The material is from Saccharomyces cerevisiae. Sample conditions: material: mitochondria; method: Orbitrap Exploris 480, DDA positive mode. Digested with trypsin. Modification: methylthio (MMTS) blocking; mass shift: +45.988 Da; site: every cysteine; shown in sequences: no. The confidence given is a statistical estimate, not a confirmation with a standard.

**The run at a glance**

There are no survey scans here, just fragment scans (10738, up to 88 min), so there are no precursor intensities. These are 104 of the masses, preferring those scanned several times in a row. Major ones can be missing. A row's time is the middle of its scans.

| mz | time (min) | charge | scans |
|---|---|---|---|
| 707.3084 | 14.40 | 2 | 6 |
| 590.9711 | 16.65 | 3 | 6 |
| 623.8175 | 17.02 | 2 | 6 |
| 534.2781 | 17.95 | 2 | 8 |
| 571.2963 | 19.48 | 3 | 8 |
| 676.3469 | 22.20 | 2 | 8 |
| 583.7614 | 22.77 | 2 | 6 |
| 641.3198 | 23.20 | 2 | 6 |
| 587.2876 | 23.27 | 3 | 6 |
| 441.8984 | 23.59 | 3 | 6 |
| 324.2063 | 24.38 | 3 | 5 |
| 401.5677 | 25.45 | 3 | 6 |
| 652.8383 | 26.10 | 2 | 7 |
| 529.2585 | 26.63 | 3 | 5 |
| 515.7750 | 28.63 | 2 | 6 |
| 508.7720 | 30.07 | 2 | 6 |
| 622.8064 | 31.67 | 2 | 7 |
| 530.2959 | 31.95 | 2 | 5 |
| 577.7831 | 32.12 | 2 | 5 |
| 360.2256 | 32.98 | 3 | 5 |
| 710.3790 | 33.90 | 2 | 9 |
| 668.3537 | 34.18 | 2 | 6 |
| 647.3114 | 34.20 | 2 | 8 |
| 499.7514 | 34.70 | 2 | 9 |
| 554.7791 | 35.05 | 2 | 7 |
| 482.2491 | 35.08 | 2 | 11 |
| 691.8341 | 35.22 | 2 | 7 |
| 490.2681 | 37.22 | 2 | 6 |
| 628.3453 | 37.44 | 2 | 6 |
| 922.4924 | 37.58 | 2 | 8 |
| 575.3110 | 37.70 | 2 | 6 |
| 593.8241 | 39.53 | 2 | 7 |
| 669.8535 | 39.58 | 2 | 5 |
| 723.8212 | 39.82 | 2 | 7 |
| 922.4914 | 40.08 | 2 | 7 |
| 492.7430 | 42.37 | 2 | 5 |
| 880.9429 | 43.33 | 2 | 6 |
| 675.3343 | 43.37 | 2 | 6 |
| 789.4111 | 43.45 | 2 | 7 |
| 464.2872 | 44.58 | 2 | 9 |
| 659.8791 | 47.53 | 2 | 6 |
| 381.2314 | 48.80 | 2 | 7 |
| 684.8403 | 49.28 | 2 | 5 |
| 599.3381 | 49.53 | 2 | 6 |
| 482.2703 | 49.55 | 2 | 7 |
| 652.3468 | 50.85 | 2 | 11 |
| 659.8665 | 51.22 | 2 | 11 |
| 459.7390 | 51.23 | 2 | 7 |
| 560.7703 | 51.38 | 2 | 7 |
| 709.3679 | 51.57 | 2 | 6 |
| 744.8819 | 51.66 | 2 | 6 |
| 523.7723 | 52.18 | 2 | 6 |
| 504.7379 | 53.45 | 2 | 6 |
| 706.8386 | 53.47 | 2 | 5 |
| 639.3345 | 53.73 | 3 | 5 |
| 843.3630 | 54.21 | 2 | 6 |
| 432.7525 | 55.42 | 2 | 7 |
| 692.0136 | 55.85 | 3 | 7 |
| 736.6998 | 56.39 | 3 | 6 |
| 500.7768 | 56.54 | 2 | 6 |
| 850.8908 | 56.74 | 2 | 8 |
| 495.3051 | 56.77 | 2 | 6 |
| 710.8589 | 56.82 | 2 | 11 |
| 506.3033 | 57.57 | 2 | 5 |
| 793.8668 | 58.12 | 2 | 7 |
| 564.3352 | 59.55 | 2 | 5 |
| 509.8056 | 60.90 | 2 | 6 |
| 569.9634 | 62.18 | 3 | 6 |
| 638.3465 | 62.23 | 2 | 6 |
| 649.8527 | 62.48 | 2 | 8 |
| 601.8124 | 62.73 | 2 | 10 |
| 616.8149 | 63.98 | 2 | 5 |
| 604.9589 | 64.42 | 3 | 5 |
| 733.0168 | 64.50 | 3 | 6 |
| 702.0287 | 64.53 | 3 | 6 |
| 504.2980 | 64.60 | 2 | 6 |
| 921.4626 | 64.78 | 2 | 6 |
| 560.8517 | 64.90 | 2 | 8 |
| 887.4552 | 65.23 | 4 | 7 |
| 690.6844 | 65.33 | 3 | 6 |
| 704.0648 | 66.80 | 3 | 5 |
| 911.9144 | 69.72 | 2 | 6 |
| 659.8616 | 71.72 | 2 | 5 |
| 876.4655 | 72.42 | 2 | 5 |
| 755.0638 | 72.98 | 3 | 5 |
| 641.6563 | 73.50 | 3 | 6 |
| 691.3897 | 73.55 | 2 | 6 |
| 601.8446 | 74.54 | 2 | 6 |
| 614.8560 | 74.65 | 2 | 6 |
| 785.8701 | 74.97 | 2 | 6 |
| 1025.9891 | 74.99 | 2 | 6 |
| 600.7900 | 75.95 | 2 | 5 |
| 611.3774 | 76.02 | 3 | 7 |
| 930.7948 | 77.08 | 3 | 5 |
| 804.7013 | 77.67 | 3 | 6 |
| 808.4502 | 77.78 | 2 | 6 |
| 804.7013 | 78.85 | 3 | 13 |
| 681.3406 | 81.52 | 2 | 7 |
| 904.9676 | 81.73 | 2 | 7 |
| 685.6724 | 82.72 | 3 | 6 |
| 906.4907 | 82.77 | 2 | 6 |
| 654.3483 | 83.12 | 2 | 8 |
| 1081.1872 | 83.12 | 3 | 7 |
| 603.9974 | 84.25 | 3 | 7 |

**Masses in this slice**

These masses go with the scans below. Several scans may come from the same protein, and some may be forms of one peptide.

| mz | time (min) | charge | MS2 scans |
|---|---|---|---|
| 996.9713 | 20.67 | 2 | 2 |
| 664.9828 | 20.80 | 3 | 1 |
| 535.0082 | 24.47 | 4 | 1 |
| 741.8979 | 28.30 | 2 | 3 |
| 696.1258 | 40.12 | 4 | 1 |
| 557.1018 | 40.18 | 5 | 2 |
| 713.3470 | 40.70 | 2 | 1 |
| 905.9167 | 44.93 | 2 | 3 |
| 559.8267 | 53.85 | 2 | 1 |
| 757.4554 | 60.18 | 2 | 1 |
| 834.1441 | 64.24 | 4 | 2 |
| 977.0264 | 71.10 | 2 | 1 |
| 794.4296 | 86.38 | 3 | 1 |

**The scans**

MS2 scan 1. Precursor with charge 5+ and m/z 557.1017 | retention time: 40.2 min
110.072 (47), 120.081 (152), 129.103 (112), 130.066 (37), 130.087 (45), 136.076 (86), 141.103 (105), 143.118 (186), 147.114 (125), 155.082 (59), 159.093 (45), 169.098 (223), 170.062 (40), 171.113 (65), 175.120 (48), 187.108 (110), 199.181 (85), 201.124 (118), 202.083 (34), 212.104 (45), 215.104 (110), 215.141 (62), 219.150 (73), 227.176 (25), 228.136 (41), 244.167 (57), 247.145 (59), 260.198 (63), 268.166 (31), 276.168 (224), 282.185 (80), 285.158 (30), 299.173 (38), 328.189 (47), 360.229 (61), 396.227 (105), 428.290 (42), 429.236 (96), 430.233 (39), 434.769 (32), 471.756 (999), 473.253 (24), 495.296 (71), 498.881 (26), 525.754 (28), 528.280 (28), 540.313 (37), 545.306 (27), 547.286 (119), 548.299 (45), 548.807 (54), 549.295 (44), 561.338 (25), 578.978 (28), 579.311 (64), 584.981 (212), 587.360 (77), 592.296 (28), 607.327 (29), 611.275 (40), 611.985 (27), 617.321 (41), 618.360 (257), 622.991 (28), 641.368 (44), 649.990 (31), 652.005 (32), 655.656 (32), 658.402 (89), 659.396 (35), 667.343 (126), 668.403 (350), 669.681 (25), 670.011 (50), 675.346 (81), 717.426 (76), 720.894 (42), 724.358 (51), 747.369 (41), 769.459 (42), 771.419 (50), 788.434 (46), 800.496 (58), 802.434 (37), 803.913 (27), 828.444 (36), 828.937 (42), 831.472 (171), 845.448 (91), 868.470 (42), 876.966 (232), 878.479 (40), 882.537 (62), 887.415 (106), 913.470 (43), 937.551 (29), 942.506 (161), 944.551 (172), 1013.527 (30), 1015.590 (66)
Putative peptide: VFLLNAVASNPNTTQHHHTIASPALK
Confidence: 99%
Not ruled out: none in contention
Protein: Sigma-like sequence protein 1, mitochondrial (SLS1, P42900)
Marked peaks: 147.114 [y1] | 260.198 [y2] | 428.290 [y4] | 800.496 [y8] | 937.551 [y9] | 720.894 [y13++] | 771.419 [y14++] | 828.444 [y15++] | 876.966 [y16++] | 584.981 [y16+++] | 622.991 [y17+++] | 652.005 [y18+++] | 247.145 [b2] | 360.229 [b3] | 587.360 [b5] | 658.402 [b6] | 129.103 [y1-H2O] | 130.087 [y1-NH3] | 641.368 [b6-NH3] | 845.448 [b16-H2O++] | 219.150 [a2] | 282.185 [internal PAL] | 285.158 [internal NAV] | 299.173 [internal LNA] | 110.072 [imm H] | 120.081 [imm F]

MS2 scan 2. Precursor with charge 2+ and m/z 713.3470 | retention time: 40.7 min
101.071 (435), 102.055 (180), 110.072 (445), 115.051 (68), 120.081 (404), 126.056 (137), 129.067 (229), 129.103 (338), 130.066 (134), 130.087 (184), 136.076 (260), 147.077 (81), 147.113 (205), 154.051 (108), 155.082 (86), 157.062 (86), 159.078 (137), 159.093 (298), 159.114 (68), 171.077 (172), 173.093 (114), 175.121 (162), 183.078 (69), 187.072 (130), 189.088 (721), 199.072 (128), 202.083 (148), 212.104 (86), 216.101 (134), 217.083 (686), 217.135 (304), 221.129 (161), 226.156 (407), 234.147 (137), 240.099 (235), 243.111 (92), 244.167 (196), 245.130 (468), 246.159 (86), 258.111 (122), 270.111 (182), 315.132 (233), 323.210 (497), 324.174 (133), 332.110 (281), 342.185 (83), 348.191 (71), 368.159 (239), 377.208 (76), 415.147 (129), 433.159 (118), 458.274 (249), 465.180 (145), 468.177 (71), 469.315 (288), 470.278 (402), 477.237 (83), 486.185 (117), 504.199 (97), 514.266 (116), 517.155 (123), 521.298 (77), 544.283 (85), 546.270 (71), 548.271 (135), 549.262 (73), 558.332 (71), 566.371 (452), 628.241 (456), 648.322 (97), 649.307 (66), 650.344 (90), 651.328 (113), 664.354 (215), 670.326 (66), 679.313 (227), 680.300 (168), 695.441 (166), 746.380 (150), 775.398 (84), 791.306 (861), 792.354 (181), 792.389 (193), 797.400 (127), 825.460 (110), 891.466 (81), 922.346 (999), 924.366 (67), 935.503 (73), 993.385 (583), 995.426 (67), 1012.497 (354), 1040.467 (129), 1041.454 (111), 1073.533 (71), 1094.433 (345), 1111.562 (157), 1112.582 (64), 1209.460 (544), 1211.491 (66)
Putative peptide: DAQVSQFESSLSK
Confidence: 90%
Not ruled out: none in contention
Protein: Sigma-like sequence protein 1, mitochondrial (SLS1, P42900)
Marked peaks: 147.113 [y1] | 234.147 [y2] | 521.298 [y5] | 650.344 [y6] | 797.400 [y7] | 1012.497 [y9] | 1111.562 [y10] | 187.072 [b2] | 315.132 [b3] | 129.103 [y1-H2O] | 130.087 [y1-NH3] | 159.078 [a2] | 101.071 [imm Q] | 102.055 [imm E] | 120.081 [imm F]

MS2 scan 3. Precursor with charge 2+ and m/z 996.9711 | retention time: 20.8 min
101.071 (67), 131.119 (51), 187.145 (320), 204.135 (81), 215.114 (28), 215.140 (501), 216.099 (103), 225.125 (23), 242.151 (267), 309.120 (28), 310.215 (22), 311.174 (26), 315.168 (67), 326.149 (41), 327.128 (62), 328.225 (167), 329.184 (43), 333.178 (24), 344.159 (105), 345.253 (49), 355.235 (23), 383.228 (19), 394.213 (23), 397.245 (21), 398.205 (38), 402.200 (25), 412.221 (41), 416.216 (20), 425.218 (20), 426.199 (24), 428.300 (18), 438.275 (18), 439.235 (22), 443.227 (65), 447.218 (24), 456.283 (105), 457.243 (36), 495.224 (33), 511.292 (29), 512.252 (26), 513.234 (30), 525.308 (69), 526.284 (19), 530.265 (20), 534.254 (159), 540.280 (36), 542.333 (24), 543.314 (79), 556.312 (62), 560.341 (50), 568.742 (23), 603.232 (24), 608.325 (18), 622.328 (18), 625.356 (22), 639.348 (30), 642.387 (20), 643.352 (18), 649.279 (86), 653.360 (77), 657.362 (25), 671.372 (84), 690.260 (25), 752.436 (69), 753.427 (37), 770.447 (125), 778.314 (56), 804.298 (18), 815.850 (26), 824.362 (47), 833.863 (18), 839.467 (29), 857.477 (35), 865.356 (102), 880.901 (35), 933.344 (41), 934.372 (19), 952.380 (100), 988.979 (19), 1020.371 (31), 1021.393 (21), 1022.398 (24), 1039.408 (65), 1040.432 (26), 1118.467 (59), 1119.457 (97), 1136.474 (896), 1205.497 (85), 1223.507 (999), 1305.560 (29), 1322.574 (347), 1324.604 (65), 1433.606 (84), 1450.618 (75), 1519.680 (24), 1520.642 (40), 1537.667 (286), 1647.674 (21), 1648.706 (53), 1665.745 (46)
Putative peptide: TIIQSQVSPSSSEDSNEGK
Confidence: 99%
Not ruled out: none in contention
Protein: Peroxisomal adenine nucleotide transporter 1 (ANT1, Q06497)
Marked peaks: 204.135 [y2] | 333.178 [y3] | 447.218 [y4] | 534.254 [y5] | 649.279 [y6] | 865.356 [y8] | 952.380 [y9] | 1136.474 [y11] | 568.742 [y11++] | 1223.507 [y12] | 1322.574 [y13] | 1537.667 [y15] | 215.140 [b2] | 328.225 [b3] | 456.283 [b4] | 543.314 [b5] | 671.372 [b6] | 770.447 [b7] | 857.477 [b8] | 315.168 [y3-H2O] | 934.372 [y9-H2O] | 1022.398 [y10-NH3] | 1118.467 [y11-H2O] | 1119.457 [y11-NH3] | 1205.497 [y12-H2O] | 1305.560 [y13-NH3] | 1433.606 [y14-NH3] | 1520.642 [y15-NH3] | 1648.706 [y16-NH3] | 824.362 [y16-H2O++] | 880.901 [y17-H2O++] | 310.215 [b3-H2O] | 438.275 [b4-H2O] | 525.308 [b5-H2O] | 526.284 [b5-NH3] | 653.360 [b6-H2O] | 752.436 [b7-H2O] | 839.467 [b8-H2O] | 187.145 [a2] | 216.099 [internal QS] | 242.151 [internal IQ] | 311.174 [internal IQS-H2O] | 326.149 [internal QSQ-H2O] | 329.184 [internal IQS] | 344.159 [internal QSQ] | 355.235 [internal IIQ] | 402.200 [internal SQVS] | 412.221 [internal QVSP] | 443.227 [internal QSQV] | 457.243 [internal IQSQ] | 101.071 [imm Q]

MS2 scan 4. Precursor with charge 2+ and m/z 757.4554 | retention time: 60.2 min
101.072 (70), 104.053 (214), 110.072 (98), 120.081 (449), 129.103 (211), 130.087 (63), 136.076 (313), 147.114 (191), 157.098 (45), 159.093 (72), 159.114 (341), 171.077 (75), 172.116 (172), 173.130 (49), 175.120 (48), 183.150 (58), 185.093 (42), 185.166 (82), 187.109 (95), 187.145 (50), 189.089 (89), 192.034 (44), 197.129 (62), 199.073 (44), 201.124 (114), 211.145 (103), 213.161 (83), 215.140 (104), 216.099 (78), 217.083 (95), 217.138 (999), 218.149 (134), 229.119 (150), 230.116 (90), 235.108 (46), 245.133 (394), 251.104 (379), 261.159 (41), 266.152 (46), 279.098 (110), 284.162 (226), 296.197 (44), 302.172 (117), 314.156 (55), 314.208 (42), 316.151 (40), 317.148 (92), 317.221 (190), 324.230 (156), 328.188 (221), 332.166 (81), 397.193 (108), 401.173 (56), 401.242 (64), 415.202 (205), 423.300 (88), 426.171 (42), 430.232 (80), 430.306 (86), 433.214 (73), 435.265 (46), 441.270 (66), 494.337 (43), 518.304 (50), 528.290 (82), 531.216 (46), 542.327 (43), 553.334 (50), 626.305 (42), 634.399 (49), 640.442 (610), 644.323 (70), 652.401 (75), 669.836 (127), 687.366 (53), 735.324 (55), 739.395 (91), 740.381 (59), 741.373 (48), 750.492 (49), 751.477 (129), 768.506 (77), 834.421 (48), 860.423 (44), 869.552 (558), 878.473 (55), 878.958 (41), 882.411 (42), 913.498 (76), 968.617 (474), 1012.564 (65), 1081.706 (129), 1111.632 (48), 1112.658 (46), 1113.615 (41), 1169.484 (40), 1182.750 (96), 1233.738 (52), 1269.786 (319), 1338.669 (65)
Putative peptide: MISTLVTQPLIVAK
Confidence: 99%
Not ruled out: none in contention
Protein: Peroxisomal adenine nucleotide transporter 1 (ANT1, Q06497)
Marked peaks: 147.114 [y1] | 218.149 [y2] | 317.221 [y3] | 430.306 [y4] | 640.442 [y6] | 768.506 [y7] | 869.552 [y8] | 968.617 [y9] | 1081.706 [y10] | 1182.750 [y11] | 1269.786 [y12] | 245.133 [b2] | 332.166 [b3] | 433.214 [b4] | 129.103 [y1-H2O] | 130.087 [y1-NH3] | 201.124 [y2-NH3] | 751.477 [y7-NH3] | 314.156 [b3-H2O] | 415.202 [b4-H2O] | 528.290 [b5-H2O] | 217.138 [a2] | 171.077 [internal ST-H2O] | 183.150 [internal PL-CO] | 185.166 [internal LV-CO] | 187.145 [internal TL-CO] | 189.089 [internal ST] | 197.129 [internal TL-H2O] | 211.145 [internal PL] | 213.161 [internal LV] | 215.140 [internal TL] | 230.116 [internal TQ] | 284.162 [internal IST-H2O] | 296.197 [internal TLV-H2O] | 302.172 [internal IST] | 314.208 [internal TLV] | 324.230 [internal PLI] | 401.242 [internal STLV] | 423.300 [internal PLIV] | 494.337 [internal PLIVA] | 101.072 [imm Q] | 104.053 [imm M]

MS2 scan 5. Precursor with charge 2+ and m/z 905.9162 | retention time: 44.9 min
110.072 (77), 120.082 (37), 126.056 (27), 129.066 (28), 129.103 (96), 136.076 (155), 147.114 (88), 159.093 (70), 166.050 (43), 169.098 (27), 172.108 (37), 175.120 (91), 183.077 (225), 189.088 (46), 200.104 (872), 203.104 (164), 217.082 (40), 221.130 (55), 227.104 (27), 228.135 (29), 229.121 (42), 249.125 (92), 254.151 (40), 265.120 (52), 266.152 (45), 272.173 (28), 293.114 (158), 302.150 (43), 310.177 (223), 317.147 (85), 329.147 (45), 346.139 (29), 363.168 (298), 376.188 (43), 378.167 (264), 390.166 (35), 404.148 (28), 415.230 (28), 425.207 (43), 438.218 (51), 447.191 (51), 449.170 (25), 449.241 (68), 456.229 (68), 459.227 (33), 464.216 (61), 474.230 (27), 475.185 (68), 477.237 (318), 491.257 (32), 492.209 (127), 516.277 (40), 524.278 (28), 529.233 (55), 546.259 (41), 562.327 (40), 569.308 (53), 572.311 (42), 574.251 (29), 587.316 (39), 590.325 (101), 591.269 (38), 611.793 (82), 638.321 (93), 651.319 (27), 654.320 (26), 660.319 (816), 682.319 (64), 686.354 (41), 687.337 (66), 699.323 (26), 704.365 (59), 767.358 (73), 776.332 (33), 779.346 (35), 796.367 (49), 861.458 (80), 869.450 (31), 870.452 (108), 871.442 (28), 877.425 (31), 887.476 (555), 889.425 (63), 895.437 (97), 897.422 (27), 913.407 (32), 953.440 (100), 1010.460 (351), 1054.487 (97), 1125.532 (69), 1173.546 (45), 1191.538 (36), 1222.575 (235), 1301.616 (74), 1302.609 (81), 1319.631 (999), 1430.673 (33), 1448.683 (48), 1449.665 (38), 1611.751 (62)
Putative peptide: AQYEPPATWENVDYK
Confidence: 99%
Not ruled out: none in contention
Protein: Dolichyl-diphosphooligosaccharide--protein glycosyltransferase subunit 1 (OST1, P41543)
Marked peaks: 147.114 [y1] | 310.177 [y2] | 425.207 [y3] | 524.278 [y4] | 638.321 [y5] | 767.358 [y6] | 953.440 [y7] | 1054.487 [y8] | 1125.532 [y9] | 1222.575 [y10] | 611.793 [y10++] | 1319.631 [y11] | 660.319 [y11++] | 1448.683 [y12] | 1611.751 [y13] | 200.104 [b2] | 363.168 [b3] | 492.209 [b4] | 129.103 [y1-H2O] | 1301.616 [y11-H2O] | 1302.609 [y11-NH3] | 651.319 [y11-H2O++] | 1430.673 [y12-H2O] | 183.077 [b2-NH3] | 346.139 [b3-NH3] | 475.185 [b4-NH3] | 172.108 [a2] | 464.216 [a4] | 897.422 [p-NH3++] | 169.098 [internal PA] | 227.104 [internal EP] | 265.120 [internal YE-CO] | 266.152 [internal PPA] | 293.114 [internal YE] | 329.147 [internal NVD] | 378.167 [internal VDY] | 390.166 [internal YEP] | 456.229 [internal PATW] | 682.319 [internal PPATWE] | 136.076 [imm Y] | 159.093 [imm W]

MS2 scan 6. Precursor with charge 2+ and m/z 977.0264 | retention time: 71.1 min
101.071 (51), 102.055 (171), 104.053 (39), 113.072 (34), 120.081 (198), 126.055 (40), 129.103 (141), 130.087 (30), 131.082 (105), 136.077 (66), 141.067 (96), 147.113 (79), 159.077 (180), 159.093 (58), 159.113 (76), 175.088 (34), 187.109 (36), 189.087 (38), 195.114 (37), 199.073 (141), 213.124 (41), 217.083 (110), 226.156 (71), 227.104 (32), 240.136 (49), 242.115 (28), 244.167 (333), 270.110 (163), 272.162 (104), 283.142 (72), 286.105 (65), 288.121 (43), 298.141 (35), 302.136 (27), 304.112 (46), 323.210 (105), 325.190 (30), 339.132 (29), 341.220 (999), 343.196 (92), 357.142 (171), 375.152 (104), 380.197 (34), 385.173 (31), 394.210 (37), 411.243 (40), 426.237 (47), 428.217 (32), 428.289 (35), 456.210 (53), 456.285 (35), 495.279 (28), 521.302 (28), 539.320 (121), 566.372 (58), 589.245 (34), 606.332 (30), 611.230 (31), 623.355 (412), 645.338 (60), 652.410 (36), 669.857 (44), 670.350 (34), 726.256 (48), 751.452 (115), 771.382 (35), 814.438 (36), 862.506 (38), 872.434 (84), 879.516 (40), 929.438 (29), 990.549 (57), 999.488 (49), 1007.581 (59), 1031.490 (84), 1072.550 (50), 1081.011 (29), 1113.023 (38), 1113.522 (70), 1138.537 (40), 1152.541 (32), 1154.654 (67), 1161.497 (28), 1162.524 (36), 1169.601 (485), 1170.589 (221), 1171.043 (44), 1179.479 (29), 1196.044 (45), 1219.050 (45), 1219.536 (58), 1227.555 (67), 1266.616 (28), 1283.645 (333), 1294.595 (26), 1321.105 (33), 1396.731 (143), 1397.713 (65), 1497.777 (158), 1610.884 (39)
Putative peptide: TGLALTINPSITYASFQR
Confidence: 99%
Not ruled out: none in contention
Protein: Peroxisomal adenine nucleotide transporter 1 (ANT1, Q06497)
Marked peaks: 771.382 [y6] | 872.434 [y7] | 1072.550 [y9] | 1169.601 [y10] | 1283.645 [y11] | 1396.731 [y12] | 1497.777 [y13] | 159.077 [b2] | 272.162 [b3] | 343.196 [b4] | 456.285 [b5] | 1266.616 [y11-NH3] | 141.067 [b2-H2O] | 325.190 [b4-H2O] | 539.320 [b6-H2O] | 652.410 [b7-H2O] | 131.082 [a2] | 244.167 [a3] | 428.289 [a5] | 426.237 [internal TINP] | 101.071 [imm Q] | 120.081 [imm F] | 136.077 [imm Y]

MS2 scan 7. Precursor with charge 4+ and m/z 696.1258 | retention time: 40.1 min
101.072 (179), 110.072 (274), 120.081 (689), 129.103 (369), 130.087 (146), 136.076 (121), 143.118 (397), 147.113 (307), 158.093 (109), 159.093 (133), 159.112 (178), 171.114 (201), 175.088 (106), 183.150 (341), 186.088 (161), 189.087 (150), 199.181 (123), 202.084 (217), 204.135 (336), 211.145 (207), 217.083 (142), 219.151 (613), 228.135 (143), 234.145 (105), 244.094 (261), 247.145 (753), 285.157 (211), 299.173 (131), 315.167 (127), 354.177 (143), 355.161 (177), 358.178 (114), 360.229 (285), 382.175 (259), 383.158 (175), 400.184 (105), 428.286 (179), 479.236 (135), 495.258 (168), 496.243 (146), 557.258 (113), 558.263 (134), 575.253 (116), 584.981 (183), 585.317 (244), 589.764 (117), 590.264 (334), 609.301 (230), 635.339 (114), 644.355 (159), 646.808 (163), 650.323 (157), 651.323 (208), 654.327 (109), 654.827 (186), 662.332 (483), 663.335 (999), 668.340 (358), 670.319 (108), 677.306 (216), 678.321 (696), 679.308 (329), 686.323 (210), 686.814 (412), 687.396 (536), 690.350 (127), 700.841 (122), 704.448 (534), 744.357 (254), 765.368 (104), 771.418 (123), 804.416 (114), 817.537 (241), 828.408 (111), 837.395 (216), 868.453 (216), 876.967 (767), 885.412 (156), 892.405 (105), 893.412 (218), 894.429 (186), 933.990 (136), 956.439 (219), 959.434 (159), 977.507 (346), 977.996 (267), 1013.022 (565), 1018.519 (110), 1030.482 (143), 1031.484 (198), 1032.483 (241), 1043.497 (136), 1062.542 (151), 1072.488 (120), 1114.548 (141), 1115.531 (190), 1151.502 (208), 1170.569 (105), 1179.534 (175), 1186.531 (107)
The same neutral mass as scan 1, in a different charge state and at about the same time. The peaks in common include scan 1's b2, b3, y1, y4, y14++, y16++ and y16+++.
Putative peptide: VFLLNAVASNPNTTQHHHTIASPALK
Confidence: 90%
Not ruled out: none in contention
Protein: Sigma-like sequence protein 1, mitochondrial (SLS1, P42900)
Marked peaks: 147.113 [y1] | 428.286 [y4] | 771.418 [y14++] | 876.967 [y16++] | 584.981 [y16+++] | 933.990 [y17++] | 977.507 [y18++] | 1013.022 [y19++] | 1062.542 [y20++] | 247.145 [b2] | 360.229 [b3] | 129.103 [y1-H2O] | 130.087 [y1-NH3] | 868.453 [y16-NH3++] | 219.151 [a2] | 285.157 [internal NAV] | 299.173 [internal LNA] | 101.072 [imm Q] | 110.072 [imm H] | 120.081 [imm F] | 585.317 [y16+++ M+1]

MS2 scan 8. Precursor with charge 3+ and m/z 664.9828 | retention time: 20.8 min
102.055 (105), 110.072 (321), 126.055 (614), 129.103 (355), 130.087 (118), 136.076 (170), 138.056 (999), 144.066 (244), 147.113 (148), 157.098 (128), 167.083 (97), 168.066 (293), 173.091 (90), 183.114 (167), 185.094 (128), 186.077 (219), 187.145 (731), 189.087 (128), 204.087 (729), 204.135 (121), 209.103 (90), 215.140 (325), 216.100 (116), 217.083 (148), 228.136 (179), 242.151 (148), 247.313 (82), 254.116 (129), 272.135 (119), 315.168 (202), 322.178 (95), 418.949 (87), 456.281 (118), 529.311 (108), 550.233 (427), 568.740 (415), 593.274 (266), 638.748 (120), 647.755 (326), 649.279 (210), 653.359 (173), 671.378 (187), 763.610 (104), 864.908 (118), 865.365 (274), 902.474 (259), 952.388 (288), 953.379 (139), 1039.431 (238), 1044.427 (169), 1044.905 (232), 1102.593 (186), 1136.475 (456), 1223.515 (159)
The same neutral mass as scan 3, in a different charge state and at about the same time. Recurring here: scan 3's b6, y2, y6, y8, y9, y11, y11++ and y12.
Putative peptide: TIIQSQVSPSSSEDSNEGK
Confidence: 99%
Not ruled out: none in contention
Protein: Peroxisomal adenine nucleotide transporter 1 (ANT1, Q06497)
Marked peaks: 147.113 [y1] | 204.135 [y2] | 649.279 [y6] | 865.365 [y8] | 952.388 [y9] | 1039.431 [y10] | 1136.475 [y11] | 568.740 [y11++] | 1223.515 [y12] | 215.140 [b2] | 456.281 [b4] | 671.378 [b6] | 129.103 [y1-H2O] | 130.087 [y1-NH3] | 315.168 [y3-H2O] | 653.359 [b6-H2O] | 187.145 [a2] | 102.055 [imm E]

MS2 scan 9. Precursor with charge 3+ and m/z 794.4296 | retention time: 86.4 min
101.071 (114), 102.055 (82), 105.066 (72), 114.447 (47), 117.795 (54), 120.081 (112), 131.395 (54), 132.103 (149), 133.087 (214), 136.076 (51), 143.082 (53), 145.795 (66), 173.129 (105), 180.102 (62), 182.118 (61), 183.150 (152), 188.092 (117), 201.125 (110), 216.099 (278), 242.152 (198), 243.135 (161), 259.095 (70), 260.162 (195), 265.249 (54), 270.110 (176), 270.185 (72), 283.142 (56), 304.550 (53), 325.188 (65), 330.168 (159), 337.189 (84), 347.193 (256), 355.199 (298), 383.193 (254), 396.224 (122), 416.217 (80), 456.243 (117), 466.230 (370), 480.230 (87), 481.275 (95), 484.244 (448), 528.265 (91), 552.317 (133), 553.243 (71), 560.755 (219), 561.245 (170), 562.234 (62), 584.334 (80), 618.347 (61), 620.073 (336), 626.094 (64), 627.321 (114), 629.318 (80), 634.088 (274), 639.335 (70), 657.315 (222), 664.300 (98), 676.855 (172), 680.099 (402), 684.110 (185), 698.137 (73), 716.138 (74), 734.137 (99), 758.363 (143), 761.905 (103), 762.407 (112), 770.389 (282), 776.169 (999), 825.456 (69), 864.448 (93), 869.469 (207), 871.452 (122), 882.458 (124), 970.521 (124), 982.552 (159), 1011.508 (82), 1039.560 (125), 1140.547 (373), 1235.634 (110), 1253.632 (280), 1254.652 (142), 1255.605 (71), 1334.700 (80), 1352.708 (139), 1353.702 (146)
Putative peptide: DGPITPSTIEELVLGVAAASISQL
Confidence: 99%
Not ruled out: none in contention
Protein: Peroxisomal adenine nucleotide transporter 1 (ANT1, Q06497)
Marked peaks: 132.103 [y1] | 260.162 [y2] | 347.193 [y3] | 618.347 [y6] | 270.110 [b3] | 383.193 [b4] | 484.244 [b5] | 882.458 [b9] | 1011.508 [b10] | 1140.547 [b11] | 1253.632 [b12] | 1352.708 [b13] | 242.152 [y2-H2O] | 243.135 [y2-NH3] | 330.168 [y3-NH3] | 466.230 [b5-H2O] | 864.448 [b9-H2O] | 1235.634 [b12-H2O] | 1334.700 [b13-H2O] | 355.199 [a4] | 270.185 [internal VLG] | 416.217 [internal SISQ] | 657.315 [internal PSTIEE] | 101.071 [imm Q] | 102.055 [imm E] | 1353.702 [b13 M+1]

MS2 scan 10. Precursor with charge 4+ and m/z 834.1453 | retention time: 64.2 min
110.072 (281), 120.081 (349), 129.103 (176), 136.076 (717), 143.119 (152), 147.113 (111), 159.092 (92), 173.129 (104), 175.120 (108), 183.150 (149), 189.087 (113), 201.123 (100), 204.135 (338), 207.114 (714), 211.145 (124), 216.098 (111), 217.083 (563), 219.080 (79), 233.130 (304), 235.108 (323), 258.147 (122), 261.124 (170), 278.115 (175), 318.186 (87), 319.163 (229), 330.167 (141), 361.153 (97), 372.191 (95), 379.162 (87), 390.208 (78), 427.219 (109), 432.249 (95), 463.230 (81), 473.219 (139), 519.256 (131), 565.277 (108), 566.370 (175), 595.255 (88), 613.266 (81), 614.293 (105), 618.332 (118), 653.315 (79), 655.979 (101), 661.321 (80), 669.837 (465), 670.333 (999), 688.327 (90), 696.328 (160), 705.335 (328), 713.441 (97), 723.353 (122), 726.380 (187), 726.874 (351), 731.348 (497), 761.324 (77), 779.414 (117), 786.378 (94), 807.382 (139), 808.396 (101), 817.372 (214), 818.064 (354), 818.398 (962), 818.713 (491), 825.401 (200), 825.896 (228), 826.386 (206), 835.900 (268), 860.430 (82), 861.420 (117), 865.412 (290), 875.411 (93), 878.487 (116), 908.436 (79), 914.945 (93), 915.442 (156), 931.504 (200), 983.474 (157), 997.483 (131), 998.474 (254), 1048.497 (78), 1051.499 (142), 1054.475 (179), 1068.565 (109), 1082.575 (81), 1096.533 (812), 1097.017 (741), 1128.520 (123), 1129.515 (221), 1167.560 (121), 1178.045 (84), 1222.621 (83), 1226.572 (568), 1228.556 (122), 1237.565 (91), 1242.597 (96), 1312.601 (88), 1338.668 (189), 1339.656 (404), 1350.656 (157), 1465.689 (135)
Putative peptide: SFYNTVGIPYPEHVGMSEEQHLLWETNR
Confidence: 99%
Not ruled out: none in contention
Protein: Dolichyl-diphosphooligosaccharide--protein glycosyltransferase subunit 1 (OST1, P41543)
Marked peaks: 175.120 [y1] | 390.208 [y3] | 519.256 [y4] | 705.335 [y5] | 931.504 [y7] | 1068.565 [y8] | 865.412 [y14++] | 914.945 [y15++] | 983.474 [y16++] | 655.979 [y16+++] | 1096.533 [y18++] | 731.348 [y18+++] | 1178.045 [y19++] | 1226.572 [y20++] | 818.064 [y20+++] | 235.108 [b2] | 613.266 [b5] | 595.255 [b5-H2O] | 1350.656 [b12-H2O] | 207.114 [a2] | 258.147 [internal TVG] | 361.153 [internal YNT-H2O] | 372.191 [internal NTVG] | 379.162 [internal YNT] | 463.230 [internal PEHV] | 723.353 [internal PYPEHV] | 110.072 [imm H] | 120.081 [imm F] | 136.076 [imm Y] | 159.092 [imm W] | 818.398 [y20+++ M+1] | 915.442 [y15++ M+1]

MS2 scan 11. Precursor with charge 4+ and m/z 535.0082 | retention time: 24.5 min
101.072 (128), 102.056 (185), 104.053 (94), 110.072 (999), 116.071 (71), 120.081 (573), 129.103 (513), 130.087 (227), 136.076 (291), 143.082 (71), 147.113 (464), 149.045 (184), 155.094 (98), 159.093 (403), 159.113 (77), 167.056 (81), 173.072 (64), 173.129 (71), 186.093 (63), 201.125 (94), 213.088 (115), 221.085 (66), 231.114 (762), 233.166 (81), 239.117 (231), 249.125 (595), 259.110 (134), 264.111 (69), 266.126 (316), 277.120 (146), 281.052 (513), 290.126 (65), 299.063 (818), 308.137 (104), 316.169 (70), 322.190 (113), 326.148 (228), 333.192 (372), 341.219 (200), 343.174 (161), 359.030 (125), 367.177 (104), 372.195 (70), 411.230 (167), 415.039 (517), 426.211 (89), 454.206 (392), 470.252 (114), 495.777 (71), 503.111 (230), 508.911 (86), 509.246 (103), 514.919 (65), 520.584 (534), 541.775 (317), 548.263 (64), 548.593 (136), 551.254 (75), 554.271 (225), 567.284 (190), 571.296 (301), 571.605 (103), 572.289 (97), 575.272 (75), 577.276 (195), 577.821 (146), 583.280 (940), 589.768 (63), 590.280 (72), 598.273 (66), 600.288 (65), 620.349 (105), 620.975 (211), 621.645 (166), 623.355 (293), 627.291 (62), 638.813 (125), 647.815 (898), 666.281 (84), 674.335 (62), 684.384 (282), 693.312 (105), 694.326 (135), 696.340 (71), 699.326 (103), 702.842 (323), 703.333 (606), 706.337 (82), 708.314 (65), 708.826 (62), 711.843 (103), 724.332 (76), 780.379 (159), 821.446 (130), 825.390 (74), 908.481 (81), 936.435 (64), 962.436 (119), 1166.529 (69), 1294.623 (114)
Putative peptide: EFISTHQPDSSSHLTHWK
Confidence: 99%
Not ruled out: none in contention
Protein: Sigma-like sequence protein 1, mitochondrial (SLS1, P42900)
Marked peaks: 147.113 [y1] | 333.192 [y2] | 470.252 [y3] | 571.296 [y4] | 684.384 [y5] | 821.446 [y6] | 411.230 [y6++] | 908.481 [y7] | 541.775 [y9++] | 1294.623 [y11] | 647.815 [y11++] | 711.843 [y12++] | 780.379 [y13++] | 520.584 [y13+++] | 554.271 [y14+++] | 583.280 [y15+++] | 620.975 [y16+++] | 277.120 [b2] | 129.103 [y1-H2O] | 130.087 [y1-NH3] | 316.169 [y2-NH3] | 590.280 [y10-H2O++] | 638.813 [y11-H2O++] | 702.842 [y12-H2O++] | 703.333 [y12-NH3++] | 259.110 [b2-H2O] | 372.195 [b3-H2O] | 825.390 [b7-H2O] | 102.056 [a1] | 249.125 [a2] | 173.129 [internal IS-CO] | 201.125 [internal IS] | 213.088 [internal PD] | 239.117 [internal TH] | 266.126 [internal HQ] | 308.137 [internal STH-H2O] | 326.148 [internal STH] | 367.177 [internal THQ] | 454.206 [internal STHQ] | 101.072 [imm Q] | 110.072 [imm H] | 120.081 [imm F] | 159.093 [imm W]

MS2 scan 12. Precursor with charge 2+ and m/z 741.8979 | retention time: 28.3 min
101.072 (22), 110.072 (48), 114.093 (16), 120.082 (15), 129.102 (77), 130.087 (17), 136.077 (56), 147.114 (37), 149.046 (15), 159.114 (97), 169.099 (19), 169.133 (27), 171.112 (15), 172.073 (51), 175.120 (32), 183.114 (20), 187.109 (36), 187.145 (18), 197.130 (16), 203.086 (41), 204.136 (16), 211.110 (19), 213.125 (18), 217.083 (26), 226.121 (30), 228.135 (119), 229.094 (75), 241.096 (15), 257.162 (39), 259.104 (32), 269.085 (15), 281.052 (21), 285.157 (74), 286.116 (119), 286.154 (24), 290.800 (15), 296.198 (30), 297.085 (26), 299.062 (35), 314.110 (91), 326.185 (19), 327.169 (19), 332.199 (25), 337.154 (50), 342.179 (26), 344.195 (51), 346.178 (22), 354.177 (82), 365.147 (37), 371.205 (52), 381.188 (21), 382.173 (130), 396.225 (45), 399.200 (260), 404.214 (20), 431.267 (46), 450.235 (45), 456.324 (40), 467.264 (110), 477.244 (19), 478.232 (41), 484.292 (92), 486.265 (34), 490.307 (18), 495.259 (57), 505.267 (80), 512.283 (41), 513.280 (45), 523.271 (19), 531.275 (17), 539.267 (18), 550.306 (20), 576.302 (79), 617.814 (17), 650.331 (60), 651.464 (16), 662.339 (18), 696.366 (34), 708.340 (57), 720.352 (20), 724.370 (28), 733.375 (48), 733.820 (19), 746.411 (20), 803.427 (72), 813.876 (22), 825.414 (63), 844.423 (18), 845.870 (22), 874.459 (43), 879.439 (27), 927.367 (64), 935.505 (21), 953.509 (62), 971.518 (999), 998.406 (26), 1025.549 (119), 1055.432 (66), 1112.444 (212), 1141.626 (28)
Putative peptide: QVNIDQPIENKGK
Confidence: 85%
Not ruled out: none in contention
Protein: Uncharacterized protein YMR124W (YMR124W, P39523)
Marked peaks: 147.114 [y1] | 204.136 [y2] | 1141.626 [y10] | 228.135 [b2] | 342.179 [b3] | 129.102 [y1-H2O] | 130.087 [y1-NH3] | 187.109 [y2-NH3] | 211.110 [b2-NH3] | 101.072 [a1]

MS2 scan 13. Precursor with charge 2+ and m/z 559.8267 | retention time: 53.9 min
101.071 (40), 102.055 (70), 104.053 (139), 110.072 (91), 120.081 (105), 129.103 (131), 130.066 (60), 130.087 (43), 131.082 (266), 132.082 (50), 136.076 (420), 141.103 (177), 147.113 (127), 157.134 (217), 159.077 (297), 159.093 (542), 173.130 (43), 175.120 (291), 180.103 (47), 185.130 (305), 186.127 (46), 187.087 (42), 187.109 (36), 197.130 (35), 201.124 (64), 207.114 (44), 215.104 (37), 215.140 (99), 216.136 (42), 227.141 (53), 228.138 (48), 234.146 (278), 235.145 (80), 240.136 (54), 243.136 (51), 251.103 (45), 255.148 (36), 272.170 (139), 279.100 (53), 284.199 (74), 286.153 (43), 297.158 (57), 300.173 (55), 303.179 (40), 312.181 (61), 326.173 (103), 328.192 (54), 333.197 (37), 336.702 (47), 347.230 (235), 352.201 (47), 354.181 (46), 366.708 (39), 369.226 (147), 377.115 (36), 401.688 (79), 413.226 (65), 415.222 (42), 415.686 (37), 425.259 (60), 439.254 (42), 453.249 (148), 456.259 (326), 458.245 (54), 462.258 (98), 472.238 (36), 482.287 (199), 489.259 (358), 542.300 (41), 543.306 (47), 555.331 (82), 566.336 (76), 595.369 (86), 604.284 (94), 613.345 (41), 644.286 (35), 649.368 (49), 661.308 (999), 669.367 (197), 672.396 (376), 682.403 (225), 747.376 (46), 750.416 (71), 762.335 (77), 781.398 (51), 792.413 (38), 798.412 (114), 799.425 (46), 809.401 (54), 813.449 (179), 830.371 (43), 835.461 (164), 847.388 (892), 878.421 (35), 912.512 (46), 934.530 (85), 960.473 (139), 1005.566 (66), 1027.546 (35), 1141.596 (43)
Putative peptide: IAVYPLDLSK
Confidence: 99%
Not ruled out: none in contention
Protein: Peroxisomal adenine nucleotide transporter 1 (ANT1, Q06497)
Marked peaks: 147.113 [y1] | 234.146 [y2] | 347.230 [y3] | 462.258 [y4] | 672.396 [y6] | 336.702 [y6++] | 835.461 [y7] | 934.530 [y8] | 1005.566 [y9] | 185.130 [b2] | 284.199 [b3] | 129.103 [y1-H2O] | 130.087 [y1-NH3] | 216.136 [y2-H2O] | 328.192 [y6-NH3++] | 157.134 [a2] | 326.173 [internal PLD] | 439.254 [internal PLDL] | 136.076 [imm Y]

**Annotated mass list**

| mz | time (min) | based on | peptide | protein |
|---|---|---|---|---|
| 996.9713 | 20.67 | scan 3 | TIIQSQVSPSSSEDSNEGK | ANT1 |
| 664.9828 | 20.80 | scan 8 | TIIQSQVSPSSSEDSNEGK | ANT1 |
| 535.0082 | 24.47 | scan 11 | EFISTHQPDSSSHLTHWK | SLS1 |
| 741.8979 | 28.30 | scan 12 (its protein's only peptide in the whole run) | QVNIDQPIENKGK | YMR124W (rests on one peptide) |
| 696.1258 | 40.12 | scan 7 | VFLLNAVASNPNTTQHHHTIASPALK | SLS1 |
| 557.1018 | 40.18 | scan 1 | VFLLNAVASNPNTTQHHHTIASPALK | SLS1 |
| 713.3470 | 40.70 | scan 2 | DAQVSQFESSLSK | SLS1 |
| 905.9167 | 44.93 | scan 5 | AQYEPPATWENVDYK | OST1 |
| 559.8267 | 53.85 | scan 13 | IAVYPLDLSK | ANT1 |
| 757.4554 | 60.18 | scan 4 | MISTLVTQPLIVAK | ANT1 |
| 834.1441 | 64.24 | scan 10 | SFYNTVGIPYPEHVGMSEEQHLLWETNR | OST1 |
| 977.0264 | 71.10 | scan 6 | TGLALTINPSITYASFQR | ANT1 |
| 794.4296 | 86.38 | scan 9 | DGPITPSTIEELVLGVAAASISQL | ANT1 |

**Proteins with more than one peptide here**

- Scans 1, 2, 7 and 11: 3 peptides of Sigma-like sequence protein 1, mitochondrial (SLS1, P42900). These scans cover residues 128-145, 293-318 and 367-379 of its 643 residues.
- Scans 3, 4, 6, 8, 9 and 13: 5 peptides of Peroxisomal adenine nucleotide transporter 1 (ANT1, Q06497). These scans cover residues 19-47, 117-140, 187-204 and 234-247 of its 328 residues.
- Scans 5 and 10: 2 peptides of Dolichyl-diphosphooligosaccharide--protein glycosyltransferase subunit 1 (OST1, P41543). These scans cover residues 23-37 and 135-162 of its 476 residues.